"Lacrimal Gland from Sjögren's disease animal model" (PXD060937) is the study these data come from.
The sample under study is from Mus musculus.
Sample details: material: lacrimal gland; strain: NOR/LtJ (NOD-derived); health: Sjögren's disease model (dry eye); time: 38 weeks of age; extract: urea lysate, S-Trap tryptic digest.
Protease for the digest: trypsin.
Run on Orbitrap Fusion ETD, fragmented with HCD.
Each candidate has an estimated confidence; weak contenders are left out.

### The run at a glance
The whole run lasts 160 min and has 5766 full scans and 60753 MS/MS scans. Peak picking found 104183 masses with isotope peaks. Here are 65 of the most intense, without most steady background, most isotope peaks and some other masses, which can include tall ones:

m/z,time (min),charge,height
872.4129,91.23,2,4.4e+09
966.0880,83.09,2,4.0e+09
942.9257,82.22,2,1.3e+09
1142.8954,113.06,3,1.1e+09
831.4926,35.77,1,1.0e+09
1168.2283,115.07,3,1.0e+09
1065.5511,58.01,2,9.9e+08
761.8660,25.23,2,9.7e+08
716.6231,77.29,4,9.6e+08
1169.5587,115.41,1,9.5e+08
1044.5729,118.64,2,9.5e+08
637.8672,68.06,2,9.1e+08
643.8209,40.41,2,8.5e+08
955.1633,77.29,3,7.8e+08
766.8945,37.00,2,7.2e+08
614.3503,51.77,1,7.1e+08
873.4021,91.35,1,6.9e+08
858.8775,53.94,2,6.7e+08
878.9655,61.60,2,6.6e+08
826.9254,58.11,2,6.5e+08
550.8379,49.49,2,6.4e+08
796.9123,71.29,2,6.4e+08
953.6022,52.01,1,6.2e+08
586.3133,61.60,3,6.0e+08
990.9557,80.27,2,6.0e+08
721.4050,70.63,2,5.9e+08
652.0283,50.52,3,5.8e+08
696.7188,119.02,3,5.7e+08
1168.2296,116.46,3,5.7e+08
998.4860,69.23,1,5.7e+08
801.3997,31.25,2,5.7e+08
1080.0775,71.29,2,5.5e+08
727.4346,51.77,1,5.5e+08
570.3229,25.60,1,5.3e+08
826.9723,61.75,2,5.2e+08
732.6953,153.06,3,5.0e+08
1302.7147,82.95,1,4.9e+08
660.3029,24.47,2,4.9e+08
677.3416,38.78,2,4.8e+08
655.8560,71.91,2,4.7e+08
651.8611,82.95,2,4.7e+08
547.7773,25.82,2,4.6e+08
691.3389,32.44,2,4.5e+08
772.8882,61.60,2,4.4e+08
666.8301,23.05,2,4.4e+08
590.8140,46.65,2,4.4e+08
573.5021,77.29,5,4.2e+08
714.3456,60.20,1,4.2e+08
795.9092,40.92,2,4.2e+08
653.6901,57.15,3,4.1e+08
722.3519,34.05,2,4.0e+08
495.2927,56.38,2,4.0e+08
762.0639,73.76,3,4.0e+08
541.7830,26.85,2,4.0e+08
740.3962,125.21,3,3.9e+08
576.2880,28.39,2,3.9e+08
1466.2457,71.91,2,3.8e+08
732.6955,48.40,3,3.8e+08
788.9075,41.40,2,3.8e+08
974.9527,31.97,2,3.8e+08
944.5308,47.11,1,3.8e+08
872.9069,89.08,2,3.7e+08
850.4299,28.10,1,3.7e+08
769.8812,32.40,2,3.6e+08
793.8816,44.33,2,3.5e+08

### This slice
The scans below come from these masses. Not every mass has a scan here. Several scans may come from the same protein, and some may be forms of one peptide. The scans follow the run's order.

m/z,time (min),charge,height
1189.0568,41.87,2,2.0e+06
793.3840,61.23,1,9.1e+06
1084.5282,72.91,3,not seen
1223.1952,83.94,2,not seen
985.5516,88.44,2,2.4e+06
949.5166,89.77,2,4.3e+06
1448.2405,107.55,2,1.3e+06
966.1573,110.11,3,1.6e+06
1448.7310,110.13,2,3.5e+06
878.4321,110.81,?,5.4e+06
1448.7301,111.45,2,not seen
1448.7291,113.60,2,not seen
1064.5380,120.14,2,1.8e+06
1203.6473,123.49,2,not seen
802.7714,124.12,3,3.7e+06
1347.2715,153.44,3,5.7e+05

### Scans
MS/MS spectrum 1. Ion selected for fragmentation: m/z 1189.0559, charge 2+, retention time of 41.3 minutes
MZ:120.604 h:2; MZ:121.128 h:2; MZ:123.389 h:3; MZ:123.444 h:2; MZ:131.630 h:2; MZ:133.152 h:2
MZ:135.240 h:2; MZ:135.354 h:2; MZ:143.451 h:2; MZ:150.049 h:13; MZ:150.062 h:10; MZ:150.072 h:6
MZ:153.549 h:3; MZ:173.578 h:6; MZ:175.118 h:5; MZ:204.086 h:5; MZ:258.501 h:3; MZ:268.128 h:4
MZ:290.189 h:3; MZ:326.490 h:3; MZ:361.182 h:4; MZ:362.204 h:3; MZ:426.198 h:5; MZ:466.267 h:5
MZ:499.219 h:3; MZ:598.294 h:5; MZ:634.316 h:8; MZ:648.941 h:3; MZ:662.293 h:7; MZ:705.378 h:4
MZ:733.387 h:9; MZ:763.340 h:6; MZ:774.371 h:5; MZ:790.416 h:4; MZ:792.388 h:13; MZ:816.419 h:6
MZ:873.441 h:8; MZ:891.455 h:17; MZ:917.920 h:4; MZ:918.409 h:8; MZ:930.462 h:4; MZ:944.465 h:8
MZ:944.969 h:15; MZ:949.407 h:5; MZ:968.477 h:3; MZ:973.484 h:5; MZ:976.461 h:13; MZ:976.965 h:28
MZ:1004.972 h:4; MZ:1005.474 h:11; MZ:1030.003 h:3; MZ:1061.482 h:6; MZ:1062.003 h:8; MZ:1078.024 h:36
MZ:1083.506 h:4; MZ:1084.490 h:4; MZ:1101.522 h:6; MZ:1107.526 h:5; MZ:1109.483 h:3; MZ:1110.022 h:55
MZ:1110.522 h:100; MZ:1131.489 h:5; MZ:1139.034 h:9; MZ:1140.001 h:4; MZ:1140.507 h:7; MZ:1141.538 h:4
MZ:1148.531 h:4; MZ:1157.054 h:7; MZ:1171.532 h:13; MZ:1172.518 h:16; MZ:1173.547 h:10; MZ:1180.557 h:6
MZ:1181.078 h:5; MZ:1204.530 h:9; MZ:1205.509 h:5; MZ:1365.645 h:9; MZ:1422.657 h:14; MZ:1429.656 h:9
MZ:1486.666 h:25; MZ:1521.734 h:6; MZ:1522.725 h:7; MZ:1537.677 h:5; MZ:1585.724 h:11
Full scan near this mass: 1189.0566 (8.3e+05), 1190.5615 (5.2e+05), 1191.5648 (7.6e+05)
Likeliest peptide: TGPP(ox)GPP(ox)GVVGPQGPTGETGPM(ox)GER, 45%; alternatively TGPP(ox)GPP(ox)GVVGPQGPTGETGP(ox)MGER, 20%; alternatively something else, 35%
Protein: Collagen alpha-1(V) chain (Col5a1, O88207), if the peptide is right
Peak identities, assuming the first: 175.118 is y(1) | 268.128 is internal GPP(ox) | 361.182 is y(3) | 426.198 is b(5) | 466.267 is internal PP(ox)GVV | 598.294 is y(6)-CH4SO | 662.293 is y(6) | 763.340 is y(7) | 774.371 is b(9)-H2O | 792.388 is b(9) | 873.441 is b(10)-H2O | 891.455 is b(10) | 930.462 is b(11)-H2O | 944.465 is y(20)-CH4SO++ | 944.969 is y(20)-CH4SO++ M+1 | 949.407 is y(9) | 976.461 is y(20)++ | 976.965 is y(20)++ M+1 | 1004.972 is y(21)++ | 1078.024 is y(23)-CH4SO++ | 1083.506 is y(11)-CH4SO | 1110.022 is y(23)++ | 1110.522 is y(23)++ M+1 | 1157.054 is prec-CH4SO++ | 1204.530 is y(12) | 1365.645 is y(14)-CH4SO | 1422.657 is y(15)-CH4SO | 1486.666 is y(15) | 1521.734 is y(16)-CH4SO | 1522.725 is y(16)-CH4SO M+1 | 1585.724 is y(16)

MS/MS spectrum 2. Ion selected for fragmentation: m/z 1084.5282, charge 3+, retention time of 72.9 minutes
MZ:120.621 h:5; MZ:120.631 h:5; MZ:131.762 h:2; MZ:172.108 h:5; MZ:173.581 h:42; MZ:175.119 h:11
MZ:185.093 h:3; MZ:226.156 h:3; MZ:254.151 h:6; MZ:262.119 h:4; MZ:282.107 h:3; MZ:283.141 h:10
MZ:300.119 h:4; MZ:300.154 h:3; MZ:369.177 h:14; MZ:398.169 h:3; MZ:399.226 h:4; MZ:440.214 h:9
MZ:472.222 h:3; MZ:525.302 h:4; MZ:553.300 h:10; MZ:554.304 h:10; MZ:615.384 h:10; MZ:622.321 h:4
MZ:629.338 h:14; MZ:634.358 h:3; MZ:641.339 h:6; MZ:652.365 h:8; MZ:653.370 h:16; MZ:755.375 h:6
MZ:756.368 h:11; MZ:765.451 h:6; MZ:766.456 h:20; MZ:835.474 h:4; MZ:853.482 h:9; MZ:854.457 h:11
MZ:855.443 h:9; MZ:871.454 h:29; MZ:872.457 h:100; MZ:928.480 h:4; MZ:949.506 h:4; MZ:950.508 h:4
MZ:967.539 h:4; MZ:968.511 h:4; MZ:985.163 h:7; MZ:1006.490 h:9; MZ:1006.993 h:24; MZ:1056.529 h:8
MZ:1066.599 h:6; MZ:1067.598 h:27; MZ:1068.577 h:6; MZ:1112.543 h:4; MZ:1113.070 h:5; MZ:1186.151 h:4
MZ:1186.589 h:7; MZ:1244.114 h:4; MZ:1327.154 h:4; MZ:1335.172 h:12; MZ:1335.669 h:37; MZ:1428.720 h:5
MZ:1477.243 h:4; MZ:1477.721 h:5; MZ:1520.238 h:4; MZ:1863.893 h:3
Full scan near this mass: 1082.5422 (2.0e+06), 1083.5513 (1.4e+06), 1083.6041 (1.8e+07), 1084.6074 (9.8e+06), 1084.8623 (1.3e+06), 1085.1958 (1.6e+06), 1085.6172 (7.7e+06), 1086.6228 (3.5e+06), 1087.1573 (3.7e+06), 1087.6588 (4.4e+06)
Likeliest peptide: DPSPGQPSNFIVPFQEQAWQ(deam)RPDGQPATR, 45%; alternatively DPSPGQPSNFIVPFQEQ(deam)AWQRPDGQPATR, 35%; alternatively something else, 20%
Protein: Basement membrane-specific heparan sulfate proteoglycan core protein (Hspg2, E9PZ16), if the peptide is right
Peak identities, assuming the first: 175.119 is y(1) | 185.093 is a(2) | 282.107 is b(3)-H2O | 283.141 is internal PGQ | 300.119 is b(3) | 398.169 is internal PDGQ | 554.304 is y(5)-H2O | 629.338 is y(6) | 756.368 is y(13)++ | 1006.993 is y(17)++ | 1056.529 is y(18)++ | 1113.070 is y(19)++ | 1186.589 is y(20)++ | 1327.154 is y(23)-NH3++ | 1335.669 is y(23)++ | 1520.238 is y(27)++

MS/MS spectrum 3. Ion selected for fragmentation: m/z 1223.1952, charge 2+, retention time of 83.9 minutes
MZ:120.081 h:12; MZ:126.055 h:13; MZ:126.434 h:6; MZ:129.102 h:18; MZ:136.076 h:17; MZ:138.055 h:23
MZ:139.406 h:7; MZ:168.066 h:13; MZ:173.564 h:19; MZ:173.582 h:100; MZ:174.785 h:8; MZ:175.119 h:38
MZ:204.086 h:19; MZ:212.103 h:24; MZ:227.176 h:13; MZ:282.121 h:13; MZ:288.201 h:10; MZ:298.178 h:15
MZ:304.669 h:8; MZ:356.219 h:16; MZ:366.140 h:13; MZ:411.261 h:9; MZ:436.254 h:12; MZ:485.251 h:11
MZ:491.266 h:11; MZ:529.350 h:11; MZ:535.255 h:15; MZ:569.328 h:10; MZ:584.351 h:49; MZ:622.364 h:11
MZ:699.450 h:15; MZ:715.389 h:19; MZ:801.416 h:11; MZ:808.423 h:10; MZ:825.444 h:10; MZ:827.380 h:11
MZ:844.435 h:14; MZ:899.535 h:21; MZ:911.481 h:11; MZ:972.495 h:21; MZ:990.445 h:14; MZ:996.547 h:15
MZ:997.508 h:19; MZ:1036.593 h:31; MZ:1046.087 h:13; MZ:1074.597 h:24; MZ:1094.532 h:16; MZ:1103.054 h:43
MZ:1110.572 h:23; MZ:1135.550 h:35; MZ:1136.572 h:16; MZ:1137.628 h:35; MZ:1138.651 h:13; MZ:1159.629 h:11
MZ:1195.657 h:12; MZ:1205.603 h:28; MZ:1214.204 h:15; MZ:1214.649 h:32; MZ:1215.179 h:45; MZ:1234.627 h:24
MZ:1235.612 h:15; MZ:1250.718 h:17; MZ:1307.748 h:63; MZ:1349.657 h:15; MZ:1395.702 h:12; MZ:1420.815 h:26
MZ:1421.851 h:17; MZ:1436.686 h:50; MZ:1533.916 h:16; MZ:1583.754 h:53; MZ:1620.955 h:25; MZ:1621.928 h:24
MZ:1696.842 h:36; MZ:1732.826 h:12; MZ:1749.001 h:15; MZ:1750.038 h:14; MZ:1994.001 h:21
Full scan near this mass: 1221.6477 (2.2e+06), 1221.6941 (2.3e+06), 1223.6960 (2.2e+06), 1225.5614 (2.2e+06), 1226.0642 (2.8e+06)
Likeliest peptide: LLEVNQQSLLGLTHAEAVQLLR, 99%
Protein: Protein scribble homolog (Scrib, Q80U72)
Peak identities: 175.119 is y(1) | 227.176 is b(2) | 288.201 is y(2) | 356.219 is b(3) | 529.350 is y(4) | 569.328 is b(5) | 699.450 is y(6) | 808.423 is b(7)-NH3 | 825.444 is b(7) | 899.535 is y(8) | 1036.593 is y(9) | 1137.628 is y(10) | 1138.651 is b(10) | 1195.657 is b(11) | 1214.204 is prec-H2O++ | 1250.718 is y(11) | 1307.748 is y(12) | 1420.815 is y(13) | 1533.916 is y(14) | 1620.955 is y(15) | 1749.001 is y(16)

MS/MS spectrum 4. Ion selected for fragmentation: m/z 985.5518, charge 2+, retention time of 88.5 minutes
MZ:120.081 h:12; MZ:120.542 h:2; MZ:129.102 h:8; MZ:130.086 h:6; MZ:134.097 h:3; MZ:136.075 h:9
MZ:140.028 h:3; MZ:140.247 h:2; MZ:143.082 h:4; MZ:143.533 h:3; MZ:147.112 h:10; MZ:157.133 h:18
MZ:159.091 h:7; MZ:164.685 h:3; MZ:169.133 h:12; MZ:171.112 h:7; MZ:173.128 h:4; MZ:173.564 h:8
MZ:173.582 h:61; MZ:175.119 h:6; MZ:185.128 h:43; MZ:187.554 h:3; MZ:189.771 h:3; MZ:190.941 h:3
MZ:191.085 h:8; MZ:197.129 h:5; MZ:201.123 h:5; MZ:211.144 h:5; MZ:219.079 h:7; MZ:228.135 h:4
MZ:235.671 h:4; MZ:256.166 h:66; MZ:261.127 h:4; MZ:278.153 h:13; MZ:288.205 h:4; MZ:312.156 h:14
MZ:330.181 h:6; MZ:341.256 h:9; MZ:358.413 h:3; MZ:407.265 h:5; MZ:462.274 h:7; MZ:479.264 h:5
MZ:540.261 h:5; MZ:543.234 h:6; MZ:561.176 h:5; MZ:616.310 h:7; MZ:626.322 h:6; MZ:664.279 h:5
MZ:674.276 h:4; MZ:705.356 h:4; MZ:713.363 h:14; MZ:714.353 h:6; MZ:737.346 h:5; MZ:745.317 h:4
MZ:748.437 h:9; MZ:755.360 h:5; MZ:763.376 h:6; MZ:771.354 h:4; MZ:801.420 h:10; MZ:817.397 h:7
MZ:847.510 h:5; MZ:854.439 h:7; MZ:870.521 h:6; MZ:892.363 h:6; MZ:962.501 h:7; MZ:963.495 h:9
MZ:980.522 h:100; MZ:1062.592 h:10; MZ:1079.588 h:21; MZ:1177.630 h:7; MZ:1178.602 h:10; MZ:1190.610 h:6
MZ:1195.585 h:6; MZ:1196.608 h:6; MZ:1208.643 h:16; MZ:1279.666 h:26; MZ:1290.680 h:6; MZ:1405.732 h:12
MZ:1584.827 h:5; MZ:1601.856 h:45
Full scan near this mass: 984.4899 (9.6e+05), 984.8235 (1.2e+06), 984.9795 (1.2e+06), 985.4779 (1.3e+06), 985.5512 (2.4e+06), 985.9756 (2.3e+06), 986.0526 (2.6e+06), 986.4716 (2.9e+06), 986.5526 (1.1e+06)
Likeliest peptide: AIAIPVDLDSQVNNLFLK, 99%
Protein: Inositol 1,4,5-trisphosphate-gated calcium channel ITPR1 (Itpr1, P11881)
Peak identities: 120.081 is immonium F | 129.102 is y(1)-H2O | 130.086 is y(1)-NH3 | 147.112 is y(1) | 157.133 is a(2) | 185.128 is b(2) | 256.166 is b(3) | 312.156 is internal PVD | 407.265 is y(3) | 748.437 is y(6) | 801.420 is y(14)++ | 847.510 is y(7) | 1062.592 is y(9) | 1177.630 is y(10) | 1405.732 is y(12) | 1584.827 is y(14)-NH3 | 1601.856 is y(14)
Apparently also in the isolation window: SMMNGGLAEVPGLSFNFAK, charge 2, m/z 985.48; its peaks: 219.079 is b(2) | 479.264 is y(4) | 713.363 is y(6) | 980.522 is y(9) | 1079.588 is y(10) | 1279.666 is y(12)

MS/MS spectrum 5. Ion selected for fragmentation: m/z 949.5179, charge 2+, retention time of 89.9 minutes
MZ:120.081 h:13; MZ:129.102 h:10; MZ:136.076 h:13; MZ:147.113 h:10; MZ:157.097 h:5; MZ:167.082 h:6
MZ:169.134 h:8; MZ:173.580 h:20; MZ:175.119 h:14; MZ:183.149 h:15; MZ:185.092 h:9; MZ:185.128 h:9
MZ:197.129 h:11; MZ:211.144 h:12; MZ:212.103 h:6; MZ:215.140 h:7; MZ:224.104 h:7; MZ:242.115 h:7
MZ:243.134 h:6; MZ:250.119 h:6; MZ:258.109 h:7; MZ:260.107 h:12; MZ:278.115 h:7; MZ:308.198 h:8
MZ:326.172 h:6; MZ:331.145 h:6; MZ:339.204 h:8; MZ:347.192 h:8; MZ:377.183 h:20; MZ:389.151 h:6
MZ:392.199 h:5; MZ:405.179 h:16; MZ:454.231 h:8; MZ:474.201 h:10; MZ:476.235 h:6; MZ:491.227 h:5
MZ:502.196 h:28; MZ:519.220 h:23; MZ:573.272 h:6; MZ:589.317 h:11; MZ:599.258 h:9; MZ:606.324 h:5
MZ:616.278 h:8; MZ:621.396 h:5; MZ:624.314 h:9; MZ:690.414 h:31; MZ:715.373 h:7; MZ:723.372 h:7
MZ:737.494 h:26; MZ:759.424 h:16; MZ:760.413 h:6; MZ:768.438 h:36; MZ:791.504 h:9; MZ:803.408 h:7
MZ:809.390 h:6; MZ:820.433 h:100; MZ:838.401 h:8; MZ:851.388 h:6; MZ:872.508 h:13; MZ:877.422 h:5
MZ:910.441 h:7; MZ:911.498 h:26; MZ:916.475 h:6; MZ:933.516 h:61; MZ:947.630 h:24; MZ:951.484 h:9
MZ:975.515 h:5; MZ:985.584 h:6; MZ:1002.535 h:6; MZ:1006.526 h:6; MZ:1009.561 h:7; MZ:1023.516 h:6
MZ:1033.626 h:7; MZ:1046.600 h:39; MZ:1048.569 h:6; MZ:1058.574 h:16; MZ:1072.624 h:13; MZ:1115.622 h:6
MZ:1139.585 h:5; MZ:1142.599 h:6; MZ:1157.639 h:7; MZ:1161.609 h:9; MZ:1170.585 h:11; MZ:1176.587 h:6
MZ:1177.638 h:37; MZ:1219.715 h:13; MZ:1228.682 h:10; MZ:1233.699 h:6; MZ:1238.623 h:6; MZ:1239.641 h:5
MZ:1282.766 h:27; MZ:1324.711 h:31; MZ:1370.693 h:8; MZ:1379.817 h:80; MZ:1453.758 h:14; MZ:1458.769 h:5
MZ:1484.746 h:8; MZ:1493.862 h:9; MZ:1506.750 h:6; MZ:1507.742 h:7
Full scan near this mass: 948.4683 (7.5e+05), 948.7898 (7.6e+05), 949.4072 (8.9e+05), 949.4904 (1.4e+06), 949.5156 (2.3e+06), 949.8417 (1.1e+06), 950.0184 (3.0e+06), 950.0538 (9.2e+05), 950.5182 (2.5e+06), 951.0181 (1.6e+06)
Likeliest peptide: PSGYNPPISILGILEAEK, 99%
Protein: Integrin alpha-6 (Itga6, Q61739)
Peak identities: 129.102 is y(1)-H2O | 136.076 is immonium Y | 147.113 is y(1) | 157.097 is a(2) | 167.082 is b(2)-H2O | 185.092 is b(2) | 224.104 is b(3)-H2O | 242.115 is b(3) | 308.198 is internal PPI | 347.192 is y(3) | 377.183 is a(4) | 405.179 is b(4) | 476.235 is y(4) | 491.227 is a(5) | 502.196 is b(5)-NH3 | 519.220 is b(5) | 589.317 is y(5) | 616.278 is b(6) | 621.396 is internal PPISIL | 690.414 is y(13)++ | 759.424 is y(7) | 809.390 is b(8)-NH3 | 872.508 is y(8) | 985.584 is y(9) | 1072.624 is y(10) | 1282.766 is y(12) | 1379.817 is y(13) | 1493.862 is y(14)

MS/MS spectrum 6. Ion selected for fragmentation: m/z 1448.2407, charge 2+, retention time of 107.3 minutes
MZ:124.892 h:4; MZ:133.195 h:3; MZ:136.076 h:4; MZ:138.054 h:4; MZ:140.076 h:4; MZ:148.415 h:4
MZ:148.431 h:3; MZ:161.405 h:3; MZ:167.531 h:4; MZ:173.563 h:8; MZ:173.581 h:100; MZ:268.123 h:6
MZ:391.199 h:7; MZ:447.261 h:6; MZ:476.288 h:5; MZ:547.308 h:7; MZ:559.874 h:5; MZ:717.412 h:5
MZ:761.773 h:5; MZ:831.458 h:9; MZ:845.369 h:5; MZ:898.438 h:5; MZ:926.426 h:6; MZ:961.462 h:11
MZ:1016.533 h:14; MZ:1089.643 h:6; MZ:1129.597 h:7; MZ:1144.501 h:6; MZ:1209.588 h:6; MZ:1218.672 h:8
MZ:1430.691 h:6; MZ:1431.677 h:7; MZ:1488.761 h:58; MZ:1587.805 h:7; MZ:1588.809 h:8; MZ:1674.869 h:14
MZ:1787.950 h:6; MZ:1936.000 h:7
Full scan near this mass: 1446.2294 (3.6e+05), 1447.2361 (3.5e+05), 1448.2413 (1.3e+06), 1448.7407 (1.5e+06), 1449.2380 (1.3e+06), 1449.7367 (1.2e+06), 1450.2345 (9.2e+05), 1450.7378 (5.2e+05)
Likeliest peptide: GLYGINEDVFLSVPC(mmts)ILGQNGISDVVK, 90%
Protein: L-lactate dehydrogenase A chain (Ldha, P06151)
Peak identities: 136.076 is immonium Y | 391.199 is b(4) | 447.261 is internal LYGI | 547.308 is y(5) | 717.412 is y(7) | 831.458 is y(8) | 845.369 is b(8)-NH3 | 961.462 is b(9) | 1016.533 is y(10) | 1488.761 is y(14) | 1587.805 is y(15) | 1588.809 is y(15) M+1 | 1674.869 is y(16) | 1787.950 is y(17)

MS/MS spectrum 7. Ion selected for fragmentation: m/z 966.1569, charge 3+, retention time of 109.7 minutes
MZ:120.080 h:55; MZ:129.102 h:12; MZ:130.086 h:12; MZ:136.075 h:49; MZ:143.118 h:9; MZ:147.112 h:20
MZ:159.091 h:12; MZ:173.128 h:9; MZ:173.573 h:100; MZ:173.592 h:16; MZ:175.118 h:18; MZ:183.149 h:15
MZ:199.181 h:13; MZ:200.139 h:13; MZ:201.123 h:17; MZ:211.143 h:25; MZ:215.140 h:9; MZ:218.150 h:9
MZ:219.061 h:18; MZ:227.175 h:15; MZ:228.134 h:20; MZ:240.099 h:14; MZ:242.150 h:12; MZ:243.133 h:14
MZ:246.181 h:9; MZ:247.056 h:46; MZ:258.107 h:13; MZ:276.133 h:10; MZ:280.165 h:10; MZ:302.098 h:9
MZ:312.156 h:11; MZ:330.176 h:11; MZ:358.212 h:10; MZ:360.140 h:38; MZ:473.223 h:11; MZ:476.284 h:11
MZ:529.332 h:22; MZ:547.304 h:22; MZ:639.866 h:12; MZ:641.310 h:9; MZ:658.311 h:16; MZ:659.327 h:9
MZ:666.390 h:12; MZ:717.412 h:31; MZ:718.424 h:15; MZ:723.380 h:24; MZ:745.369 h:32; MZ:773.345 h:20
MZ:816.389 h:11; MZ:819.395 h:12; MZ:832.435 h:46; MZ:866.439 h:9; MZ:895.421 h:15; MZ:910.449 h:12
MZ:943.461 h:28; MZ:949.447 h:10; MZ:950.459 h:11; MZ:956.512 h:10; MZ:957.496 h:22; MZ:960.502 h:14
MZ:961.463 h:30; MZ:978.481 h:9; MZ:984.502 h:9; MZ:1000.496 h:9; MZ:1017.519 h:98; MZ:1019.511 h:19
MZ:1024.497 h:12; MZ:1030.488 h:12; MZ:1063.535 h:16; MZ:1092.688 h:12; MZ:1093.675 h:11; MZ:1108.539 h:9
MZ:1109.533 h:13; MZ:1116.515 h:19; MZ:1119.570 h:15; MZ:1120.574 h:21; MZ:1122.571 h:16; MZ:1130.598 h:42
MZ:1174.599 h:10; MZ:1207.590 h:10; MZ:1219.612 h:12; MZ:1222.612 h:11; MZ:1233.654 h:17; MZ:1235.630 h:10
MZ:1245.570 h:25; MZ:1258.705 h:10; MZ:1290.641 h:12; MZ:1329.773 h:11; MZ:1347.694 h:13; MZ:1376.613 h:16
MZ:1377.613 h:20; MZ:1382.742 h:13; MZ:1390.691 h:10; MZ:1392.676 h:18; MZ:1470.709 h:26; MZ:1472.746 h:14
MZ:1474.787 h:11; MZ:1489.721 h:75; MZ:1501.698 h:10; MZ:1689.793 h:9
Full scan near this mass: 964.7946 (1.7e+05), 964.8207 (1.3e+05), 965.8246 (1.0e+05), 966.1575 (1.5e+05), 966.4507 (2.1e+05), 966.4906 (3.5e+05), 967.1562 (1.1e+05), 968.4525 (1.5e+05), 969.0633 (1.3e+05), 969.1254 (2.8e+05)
Compared with scan 6, the neutral mass is about 0.98 Da heavier. The peaks in common include scan 6's b(9), y(5) and y(7). Shifted by that mass: scan 6's y(8) to 832.435, y(10) to 1017.519, y(14) to 1489.721.
Likeliest peptide: GLYGINEDVFLSVPC(mmts)ILGQN(deam)GISDVVK, 99%
Protein: L-lactate dehydrogenase A chain (Ldha, P06151)
Peak identities: 120.080 is immonium F | 129.102 is y(1)-H2O | 130.086 is y(1)-NH3 | 136.075 is immonium Y | 143.118 is a(2) | 147.112 is y(1) | 173.128 is y(3)++ | 246.181 is y(2) | 360.140 is internal PC(mmts)I | 473.223 is internal PC(mmts)IL | 547.304 is y(5) | 717.412 is y(7) | 745.369 is y(14)++ | 832.435 is y(8) | 943.461 is b(9)-H2O | 960.502 is y(9) | 961.463 is b(9) | 1000.496 is y(10)-NH3 | 1017.519 is y(10) | 1108.539 is b(10) | 1130.598 is y(11) | 1290.641 is b(12)-H2O | 1390.691 is b(13)-NH3 | 1392.676 is y(13) | 1489.721 is y(14)

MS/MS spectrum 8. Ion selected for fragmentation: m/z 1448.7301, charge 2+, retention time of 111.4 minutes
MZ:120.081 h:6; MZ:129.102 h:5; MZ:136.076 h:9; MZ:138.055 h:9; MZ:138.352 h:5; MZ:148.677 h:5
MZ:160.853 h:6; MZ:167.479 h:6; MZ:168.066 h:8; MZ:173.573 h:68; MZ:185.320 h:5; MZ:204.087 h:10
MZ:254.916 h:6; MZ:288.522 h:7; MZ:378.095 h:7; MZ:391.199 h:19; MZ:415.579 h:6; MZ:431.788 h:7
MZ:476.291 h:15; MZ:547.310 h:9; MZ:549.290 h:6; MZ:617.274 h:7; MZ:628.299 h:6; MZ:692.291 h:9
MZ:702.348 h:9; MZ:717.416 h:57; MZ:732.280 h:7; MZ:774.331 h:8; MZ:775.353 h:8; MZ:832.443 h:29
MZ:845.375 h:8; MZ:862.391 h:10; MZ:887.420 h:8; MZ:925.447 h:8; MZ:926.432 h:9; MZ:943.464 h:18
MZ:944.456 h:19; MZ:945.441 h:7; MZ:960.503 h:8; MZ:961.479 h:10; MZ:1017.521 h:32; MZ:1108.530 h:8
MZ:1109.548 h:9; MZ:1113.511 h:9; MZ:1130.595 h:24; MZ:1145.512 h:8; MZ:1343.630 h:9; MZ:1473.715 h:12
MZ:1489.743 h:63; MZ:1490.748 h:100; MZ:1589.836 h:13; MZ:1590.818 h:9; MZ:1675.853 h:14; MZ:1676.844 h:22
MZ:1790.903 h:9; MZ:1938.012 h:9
Same neutral mass as scan 7, at another charge, but 2 min later. Shared peaks include scan 7's b(10), y(5), y(7), y(8), y(9), y(10), y(11) and y(14).
Likeliest peptide: GLYGINEDVFLSVPC(mmts)ILGQN(deam)GISDVVK, 90%
Protein: L-lactate dehydrogenase A chain (Ldha, P06151)
Peak identities: 120.081 is immonium F | 129.102 is y(1)-H2O | 136.076 is immonium Y | 391.199 is b(4) | 547.310 is y(5) | 717.416 is y(7) | 832.443 is y(8) | 845.375 is b(8)-NH3 | 862.391 is b(8) | 943.464 is b(9)-H2O | 960.503 is y(9) | 1017.521 is y(10) | 1108.530 is b(10) | 1130.595 is y(11) | 1489.743 is y(14) | 1490.748 is y(14) M+1 | 1675.853 is y(16) | 1676.844 is y(16) M+1

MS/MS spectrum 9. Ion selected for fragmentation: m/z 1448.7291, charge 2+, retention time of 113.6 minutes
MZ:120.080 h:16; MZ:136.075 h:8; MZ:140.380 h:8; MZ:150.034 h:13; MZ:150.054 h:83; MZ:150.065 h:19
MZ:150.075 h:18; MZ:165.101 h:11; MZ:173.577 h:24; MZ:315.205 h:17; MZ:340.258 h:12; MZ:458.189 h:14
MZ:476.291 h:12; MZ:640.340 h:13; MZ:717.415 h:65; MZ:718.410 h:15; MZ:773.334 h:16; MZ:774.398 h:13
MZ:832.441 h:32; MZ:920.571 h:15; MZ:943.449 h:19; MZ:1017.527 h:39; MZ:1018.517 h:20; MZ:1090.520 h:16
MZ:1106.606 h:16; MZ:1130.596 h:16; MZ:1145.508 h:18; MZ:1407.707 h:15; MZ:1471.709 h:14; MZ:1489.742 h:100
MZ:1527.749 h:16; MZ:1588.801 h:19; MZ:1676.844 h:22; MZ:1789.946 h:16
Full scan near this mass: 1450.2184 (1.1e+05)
Same precursor as scan 8, but 2 min later. Recurring here: scan 8's y(7), y(8), y(10), y(11) and y(14).
Likeliest peptide: GLYGINEDVFLSVPC(mmts)ILGQN(deam)GISDVVK, 55%; alternatively something else, 45%
Protein: L-lactate dehydrogenase A chain (Ldha, P06151), if the peptide is right
Peak identities: 120.080 is immonium F | 136.075 is immonium Y | 458.189 is internal NEDV | 717.415 is y(7) | 832.441 is y(8) | 943.449 is b(9)-H2O | 1017.527 is y(10) | 1090.520 is b(10)-H2O | 1130.596 is y(11) | 1407.707 is b(13) | 1471.709 is y(14)-H2O | 1489.742 is y(14) | 1588.801 is y(15)

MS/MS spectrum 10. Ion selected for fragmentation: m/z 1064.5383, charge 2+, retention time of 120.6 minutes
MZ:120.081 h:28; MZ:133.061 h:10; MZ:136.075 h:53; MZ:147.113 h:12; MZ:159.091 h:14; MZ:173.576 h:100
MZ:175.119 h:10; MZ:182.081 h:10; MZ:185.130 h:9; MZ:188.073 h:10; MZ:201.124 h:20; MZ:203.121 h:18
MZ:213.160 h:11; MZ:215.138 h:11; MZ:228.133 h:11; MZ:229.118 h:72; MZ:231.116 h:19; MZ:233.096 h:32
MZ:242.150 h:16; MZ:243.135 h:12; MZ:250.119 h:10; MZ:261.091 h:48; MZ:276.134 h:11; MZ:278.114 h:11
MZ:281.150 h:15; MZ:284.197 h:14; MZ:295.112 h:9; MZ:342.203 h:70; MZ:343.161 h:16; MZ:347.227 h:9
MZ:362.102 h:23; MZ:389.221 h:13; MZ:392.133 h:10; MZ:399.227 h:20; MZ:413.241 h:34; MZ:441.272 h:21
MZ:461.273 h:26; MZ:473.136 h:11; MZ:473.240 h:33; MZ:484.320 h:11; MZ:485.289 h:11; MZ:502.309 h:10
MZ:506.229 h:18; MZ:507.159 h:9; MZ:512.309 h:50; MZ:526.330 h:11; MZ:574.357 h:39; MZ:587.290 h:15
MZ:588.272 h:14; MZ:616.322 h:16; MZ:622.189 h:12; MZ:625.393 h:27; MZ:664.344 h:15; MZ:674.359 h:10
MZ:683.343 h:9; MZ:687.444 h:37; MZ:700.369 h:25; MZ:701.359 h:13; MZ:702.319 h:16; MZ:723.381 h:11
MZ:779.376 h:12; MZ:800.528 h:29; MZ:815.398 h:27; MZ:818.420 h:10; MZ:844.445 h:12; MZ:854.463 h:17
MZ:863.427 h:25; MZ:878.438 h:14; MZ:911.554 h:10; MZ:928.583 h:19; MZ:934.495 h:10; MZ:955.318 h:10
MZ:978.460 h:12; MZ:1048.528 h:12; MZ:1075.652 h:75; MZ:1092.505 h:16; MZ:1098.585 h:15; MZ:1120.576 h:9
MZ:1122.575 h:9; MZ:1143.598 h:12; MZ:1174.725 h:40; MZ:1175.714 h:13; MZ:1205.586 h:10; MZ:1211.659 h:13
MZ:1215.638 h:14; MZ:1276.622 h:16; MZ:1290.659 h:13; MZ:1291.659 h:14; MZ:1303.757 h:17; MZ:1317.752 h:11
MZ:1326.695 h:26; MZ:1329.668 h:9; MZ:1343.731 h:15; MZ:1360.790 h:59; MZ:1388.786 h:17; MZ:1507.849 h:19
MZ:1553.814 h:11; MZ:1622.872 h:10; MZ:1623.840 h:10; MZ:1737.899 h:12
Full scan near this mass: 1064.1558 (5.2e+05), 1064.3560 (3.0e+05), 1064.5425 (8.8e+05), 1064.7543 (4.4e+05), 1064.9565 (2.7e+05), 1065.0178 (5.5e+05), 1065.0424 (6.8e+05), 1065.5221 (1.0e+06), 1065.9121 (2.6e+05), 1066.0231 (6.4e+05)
Likeliest peptide: VEIVAINDPFIDLNYMVY, 99%
Protein: Glyceraldehyde-3-phosphate dehydrogenase (Gapdh, P16858)
Peak identities: 120.081 is immonium F | 136.075 is immonium Y | 182.081 is y(1) | 201.124 is a(2) | 229.118 is b(2) | 281.150 is y(2) | 284.197 is internal IVA | 342.203 is b(3) | 343.161 is internal IND | 413.241 is internal EIVA | 441.272 is b(4) | 473.240 is internal DPFI | 506.229 is internal DLNY | 512.309 is b(5) | 625.393 is b(6) | 700.369 is internal PFIDLN | 854.463 is b(8) | 934.495 is b(9)-NH3 | 1098.585 is b(10) | 1211.659 is b(11) | 1326.695 is b(12) | 1553.814 is b(14)

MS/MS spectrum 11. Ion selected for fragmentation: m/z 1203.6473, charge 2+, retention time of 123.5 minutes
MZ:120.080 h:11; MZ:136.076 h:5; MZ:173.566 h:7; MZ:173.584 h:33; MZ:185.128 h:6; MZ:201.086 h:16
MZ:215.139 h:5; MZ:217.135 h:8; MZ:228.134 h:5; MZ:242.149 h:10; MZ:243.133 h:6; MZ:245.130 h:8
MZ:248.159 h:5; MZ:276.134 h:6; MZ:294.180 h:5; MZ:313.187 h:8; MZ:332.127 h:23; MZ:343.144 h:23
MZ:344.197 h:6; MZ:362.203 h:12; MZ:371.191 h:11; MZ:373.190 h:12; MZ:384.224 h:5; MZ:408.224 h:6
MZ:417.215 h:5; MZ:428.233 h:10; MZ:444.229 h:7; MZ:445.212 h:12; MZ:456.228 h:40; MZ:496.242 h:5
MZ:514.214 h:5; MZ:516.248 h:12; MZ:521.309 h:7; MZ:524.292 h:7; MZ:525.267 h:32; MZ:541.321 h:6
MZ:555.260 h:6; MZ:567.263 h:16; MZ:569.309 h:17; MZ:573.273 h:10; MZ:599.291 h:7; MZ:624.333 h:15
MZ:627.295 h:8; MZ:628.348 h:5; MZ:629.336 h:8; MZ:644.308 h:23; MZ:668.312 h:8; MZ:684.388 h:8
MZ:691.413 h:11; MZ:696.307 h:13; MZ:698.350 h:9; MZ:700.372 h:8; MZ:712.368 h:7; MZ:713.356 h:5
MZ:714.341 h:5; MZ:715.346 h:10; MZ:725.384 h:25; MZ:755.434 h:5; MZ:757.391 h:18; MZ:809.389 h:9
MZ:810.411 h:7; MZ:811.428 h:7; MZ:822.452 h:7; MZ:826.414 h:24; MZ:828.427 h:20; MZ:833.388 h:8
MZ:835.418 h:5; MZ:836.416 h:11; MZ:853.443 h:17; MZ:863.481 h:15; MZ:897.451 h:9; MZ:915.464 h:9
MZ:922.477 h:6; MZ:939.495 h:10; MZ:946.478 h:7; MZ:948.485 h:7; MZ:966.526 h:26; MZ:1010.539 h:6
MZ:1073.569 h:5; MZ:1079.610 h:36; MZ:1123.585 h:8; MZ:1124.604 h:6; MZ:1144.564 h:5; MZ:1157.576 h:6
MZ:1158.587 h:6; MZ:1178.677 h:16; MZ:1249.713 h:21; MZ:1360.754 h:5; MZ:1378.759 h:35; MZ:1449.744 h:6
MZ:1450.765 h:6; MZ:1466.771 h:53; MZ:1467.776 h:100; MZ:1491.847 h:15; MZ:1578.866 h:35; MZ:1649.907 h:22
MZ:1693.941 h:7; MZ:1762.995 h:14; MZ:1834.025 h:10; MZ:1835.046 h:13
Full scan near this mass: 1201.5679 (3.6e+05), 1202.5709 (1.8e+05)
Likeliest peptide: AEMLQALASLEAVLLQTVYNTK, 99%
Protein: Basement membrane-specific heparan sulfate proteoglycan core protein (Hspg2, E9PZ16)
Peak identities: 136.076 is immonium Y | 185.128 is internal AL | 201.086 is b(2) | 217.135 is internal ML-CO | 242.149 is internal LQ | 245.130 is internal ML | 248.159 is y(2) | 313.187 is internal LQA | 332.127 is b(3) | 344.197 is y(3)-H2O | 362.203 is y(3) | 373.190 is internal MLQ | 384.224 is internal QALA | 417.215 is a(4) | 444.229 is internal MLQA | 445.212 is b(4) | 525.267 is y(4) | 555.260 is b(5)-H2O | 573.273 is b(5) | 624.333 is y(5) | 644.308 is b(6) | 725.384 is y(6) | 757.391 is b(7) | 810.411 is b(8)-H2O | 828.427 is b(8) | 836.416 is y(7)-NH3 | 853.443 is y(7) | 897.451 is b(9)-H2O | 915.464 is b(9) | 966.526 is y(8) | 1010.539 is b(10)-H2O | 1079.610 is y(9) | 1157.576 is b(11) | 1158.587 is b(11) M+1 | 1178.677 is y(10) | 1249.713 is y(11) | 1360.754 is y(12)-H2O | 1378.759 is y(12) | 1491.847 is y(13) | 1578.866 is y(14) | 1649.907 is y(15) | 1762.995 is y(16) | 1834.025 is y(17)
Apparently also in the isolation window: LEQPMNLIPFVETAMGLLNFK, charge 2, m/z 1203.14; its peaks: 243.133 is b(2) | 294.180 is y(2) | 371.191 is b(3) | 408.224 is y(3) | 521.309 is y(4) | 691.413 is y(6) | 822.452 is y(7) | 826.414 is b(7) | 939.495 is b(8) | 1123.585 is y(10) | 1466.771 is y(13)

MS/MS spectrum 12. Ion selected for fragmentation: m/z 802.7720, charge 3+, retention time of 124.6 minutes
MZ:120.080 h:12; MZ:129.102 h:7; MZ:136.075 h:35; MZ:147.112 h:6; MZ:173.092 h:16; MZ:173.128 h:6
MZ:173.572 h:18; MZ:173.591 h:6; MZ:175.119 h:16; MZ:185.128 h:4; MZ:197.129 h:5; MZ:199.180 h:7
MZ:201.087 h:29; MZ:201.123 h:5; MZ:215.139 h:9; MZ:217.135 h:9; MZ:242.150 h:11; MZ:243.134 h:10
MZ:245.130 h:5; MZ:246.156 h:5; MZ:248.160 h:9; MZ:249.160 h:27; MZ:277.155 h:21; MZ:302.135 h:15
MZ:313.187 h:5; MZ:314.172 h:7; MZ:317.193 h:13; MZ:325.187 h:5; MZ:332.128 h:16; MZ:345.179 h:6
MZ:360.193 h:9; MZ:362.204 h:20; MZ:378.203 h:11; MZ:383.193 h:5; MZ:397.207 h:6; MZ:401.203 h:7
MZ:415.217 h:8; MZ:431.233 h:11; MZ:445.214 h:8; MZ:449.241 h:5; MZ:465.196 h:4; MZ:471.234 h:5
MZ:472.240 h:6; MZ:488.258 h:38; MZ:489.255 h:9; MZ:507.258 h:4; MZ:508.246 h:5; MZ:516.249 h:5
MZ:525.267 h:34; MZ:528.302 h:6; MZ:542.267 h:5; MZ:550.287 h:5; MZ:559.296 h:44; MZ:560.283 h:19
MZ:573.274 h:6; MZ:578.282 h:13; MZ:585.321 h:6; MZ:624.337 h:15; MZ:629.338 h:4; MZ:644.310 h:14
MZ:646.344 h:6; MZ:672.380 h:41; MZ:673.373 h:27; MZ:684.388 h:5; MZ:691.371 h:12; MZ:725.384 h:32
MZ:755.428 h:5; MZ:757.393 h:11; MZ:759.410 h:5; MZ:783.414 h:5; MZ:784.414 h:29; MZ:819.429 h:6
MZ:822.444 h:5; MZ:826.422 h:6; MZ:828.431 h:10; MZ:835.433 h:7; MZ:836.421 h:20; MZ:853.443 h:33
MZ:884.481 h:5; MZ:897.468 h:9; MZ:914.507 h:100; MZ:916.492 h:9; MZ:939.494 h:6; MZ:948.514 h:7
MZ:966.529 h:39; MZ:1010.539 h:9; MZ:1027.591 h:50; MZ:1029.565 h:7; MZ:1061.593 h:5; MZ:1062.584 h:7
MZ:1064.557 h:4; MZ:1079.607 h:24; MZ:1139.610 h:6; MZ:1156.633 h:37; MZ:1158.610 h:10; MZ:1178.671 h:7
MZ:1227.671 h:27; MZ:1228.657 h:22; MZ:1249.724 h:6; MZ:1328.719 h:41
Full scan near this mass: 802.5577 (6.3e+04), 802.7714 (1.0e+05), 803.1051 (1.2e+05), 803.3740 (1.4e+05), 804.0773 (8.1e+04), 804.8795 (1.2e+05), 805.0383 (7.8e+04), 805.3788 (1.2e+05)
Same neutral mass as scan 11, in a different charge state. The peaks in common include scan 11's y(4), y(5), y(6), y(7), y(8), y(9), y(10) and y(11).
Likeliest peptide: AEMLQALASLEAVLLQTVYNTK, 99%
Protein: Basement membrane-specific heparan sulfate proteoglycan core protein (Hspg2, E9PZ16)
Peak identities: 129.102 is y(1)-H2O | 136.075 is immonium Y | 147.112 is y(1) | 173.092 is a(2) | 201.087 is b(2) | 248.160 is y(2) | 313.187 is internal LQA | 314.172 is internal LEA | 332.128 is b(3) | 345.179 is y(3)-NH3 | 362.204 is y(3) | 401.203 is internal ASLE | 445.214 is b(4) | 507.258 is y(4)-H2O | 508.246 is y(4)-NH3 | 525.267 is y(4) | 573.274 is b(5) | 624.337 is y(5) | 644.310 is b(6) | 725.384 is y(6) | 757.393 is b(7) | 828.431 is b(8) | 835.433 is y(7)-H2O | 836.421 is y(7)-NH3 | 853.443 is y(7) | 948.514 is y(8)-H2O | 966.529 is y(8) | 1010.539 is b(10)-H2O | 1061.593 is y(9)-H2O | 1062.584 is y(9)-NH3 | 1079.607 is y(9) | 1178.671 is y(10) | 1249.724 is y(11)

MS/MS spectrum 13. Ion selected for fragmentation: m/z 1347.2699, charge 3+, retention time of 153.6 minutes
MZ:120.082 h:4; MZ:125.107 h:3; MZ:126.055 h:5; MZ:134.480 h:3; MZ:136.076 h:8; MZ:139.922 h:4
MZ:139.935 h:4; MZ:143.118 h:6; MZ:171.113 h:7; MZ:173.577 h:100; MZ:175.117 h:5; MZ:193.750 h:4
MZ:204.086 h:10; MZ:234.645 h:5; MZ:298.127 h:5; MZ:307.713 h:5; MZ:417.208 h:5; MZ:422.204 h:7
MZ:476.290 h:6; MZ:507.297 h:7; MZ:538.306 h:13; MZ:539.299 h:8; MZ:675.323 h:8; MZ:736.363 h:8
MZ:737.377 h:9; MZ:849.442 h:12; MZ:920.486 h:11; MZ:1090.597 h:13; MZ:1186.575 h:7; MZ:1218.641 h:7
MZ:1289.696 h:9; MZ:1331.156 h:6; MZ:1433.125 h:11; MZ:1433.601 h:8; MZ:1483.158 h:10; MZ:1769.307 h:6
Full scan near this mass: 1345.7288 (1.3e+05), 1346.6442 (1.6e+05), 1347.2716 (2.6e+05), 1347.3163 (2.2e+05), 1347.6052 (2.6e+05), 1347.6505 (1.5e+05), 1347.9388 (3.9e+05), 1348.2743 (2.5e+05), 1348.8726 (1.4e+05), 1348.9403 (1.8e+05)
Likeliest peptide: GILGYTEDQVVSC(mmts)DFNSN(deam)SHSSTFDAGAGIALNDNFVK, 30%; alternatively GILGYTEDQVVSC(mmts)DFN(deam)SNSHSSTFDAGAGIALNDNFVK, 25%; alternatively something else, 45%
Protein: Glyceraldehyde-3-phosphate dehydrogenase (Gapdh, P16858), if the peptide is right
Peak identities, assuming the first: 120.082 is immonium F | 136.076 is immonium Y | 143.118 is a(2) | 171.113 is b(2) | 507.297 is y(4) | 736.363 is y(6) | 849.442 is y(7) | 920.486 is y(8) | 1090.597 is y(10) | 1218.641 is y(12) | 1289.696 is y(13) | 1433.125 is y(27)++

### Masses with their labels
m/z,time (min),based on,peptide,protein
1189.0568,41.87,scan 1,TGPP(ox)GPP(ox)GVVGPQGPTGETGPM(ox)GER (only a guess),"Col5a1, if the peptide is right"
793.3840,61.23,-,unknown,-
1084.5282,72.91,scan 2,DPSPGQPSNFIVPFQEQAWQ(deam)RPDGQPATR (only a guess),"Hspg2, if the peptide is right"
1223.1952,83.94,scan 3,LLEVNQQSLLGLTHAEAVQLLR,Scrib
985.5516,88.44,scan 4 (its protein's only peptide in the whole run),AIAIPVDLDSQVNNLFLK,Itpr1 (rests on one peptide)
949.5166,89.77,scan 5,PSGYNPPISILGILEAEK,Itga6
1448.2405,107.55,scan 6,GLYGINEDVFLSVPC(mmts)ILGQNGISDVVK,Ldha
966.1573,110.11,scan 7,GLYGINEDVFLSVPC(mmts)ILGQN(deam)GISDVVK,Ldha
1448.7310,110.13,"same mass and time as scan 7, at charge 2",GLYGINEDVFLSVPC(mmts)ILGQN(deam)GISDVVK,Ldha
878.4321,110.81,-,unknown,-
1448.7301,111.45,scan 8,GLYGINEDVFLSVPC(mmts)ILGQN(deam)GISDVVK,Ldha
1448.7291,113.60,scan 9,GLYGINEDVFLSVPC(mmts)ILGQN(deam)GISDVVK (uncertain),"Ldha, if the peptide is right"
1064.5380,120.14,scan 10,VEIVAINDPFIDLNYMVY,Gapdh
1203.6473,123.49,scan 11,AEMLQALASLEAVLLQTVYNTK,Hspg2
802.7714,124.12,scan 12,AEMLQALASLEAVLLQTVYNTK,Hspg2
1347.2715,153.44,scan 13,GILGYTEDQVVSC(mmts)DFNSN(deam)SHSSTFDAGAGIALNDNFVK (only a guess),"Gapdh, if the peptide is right"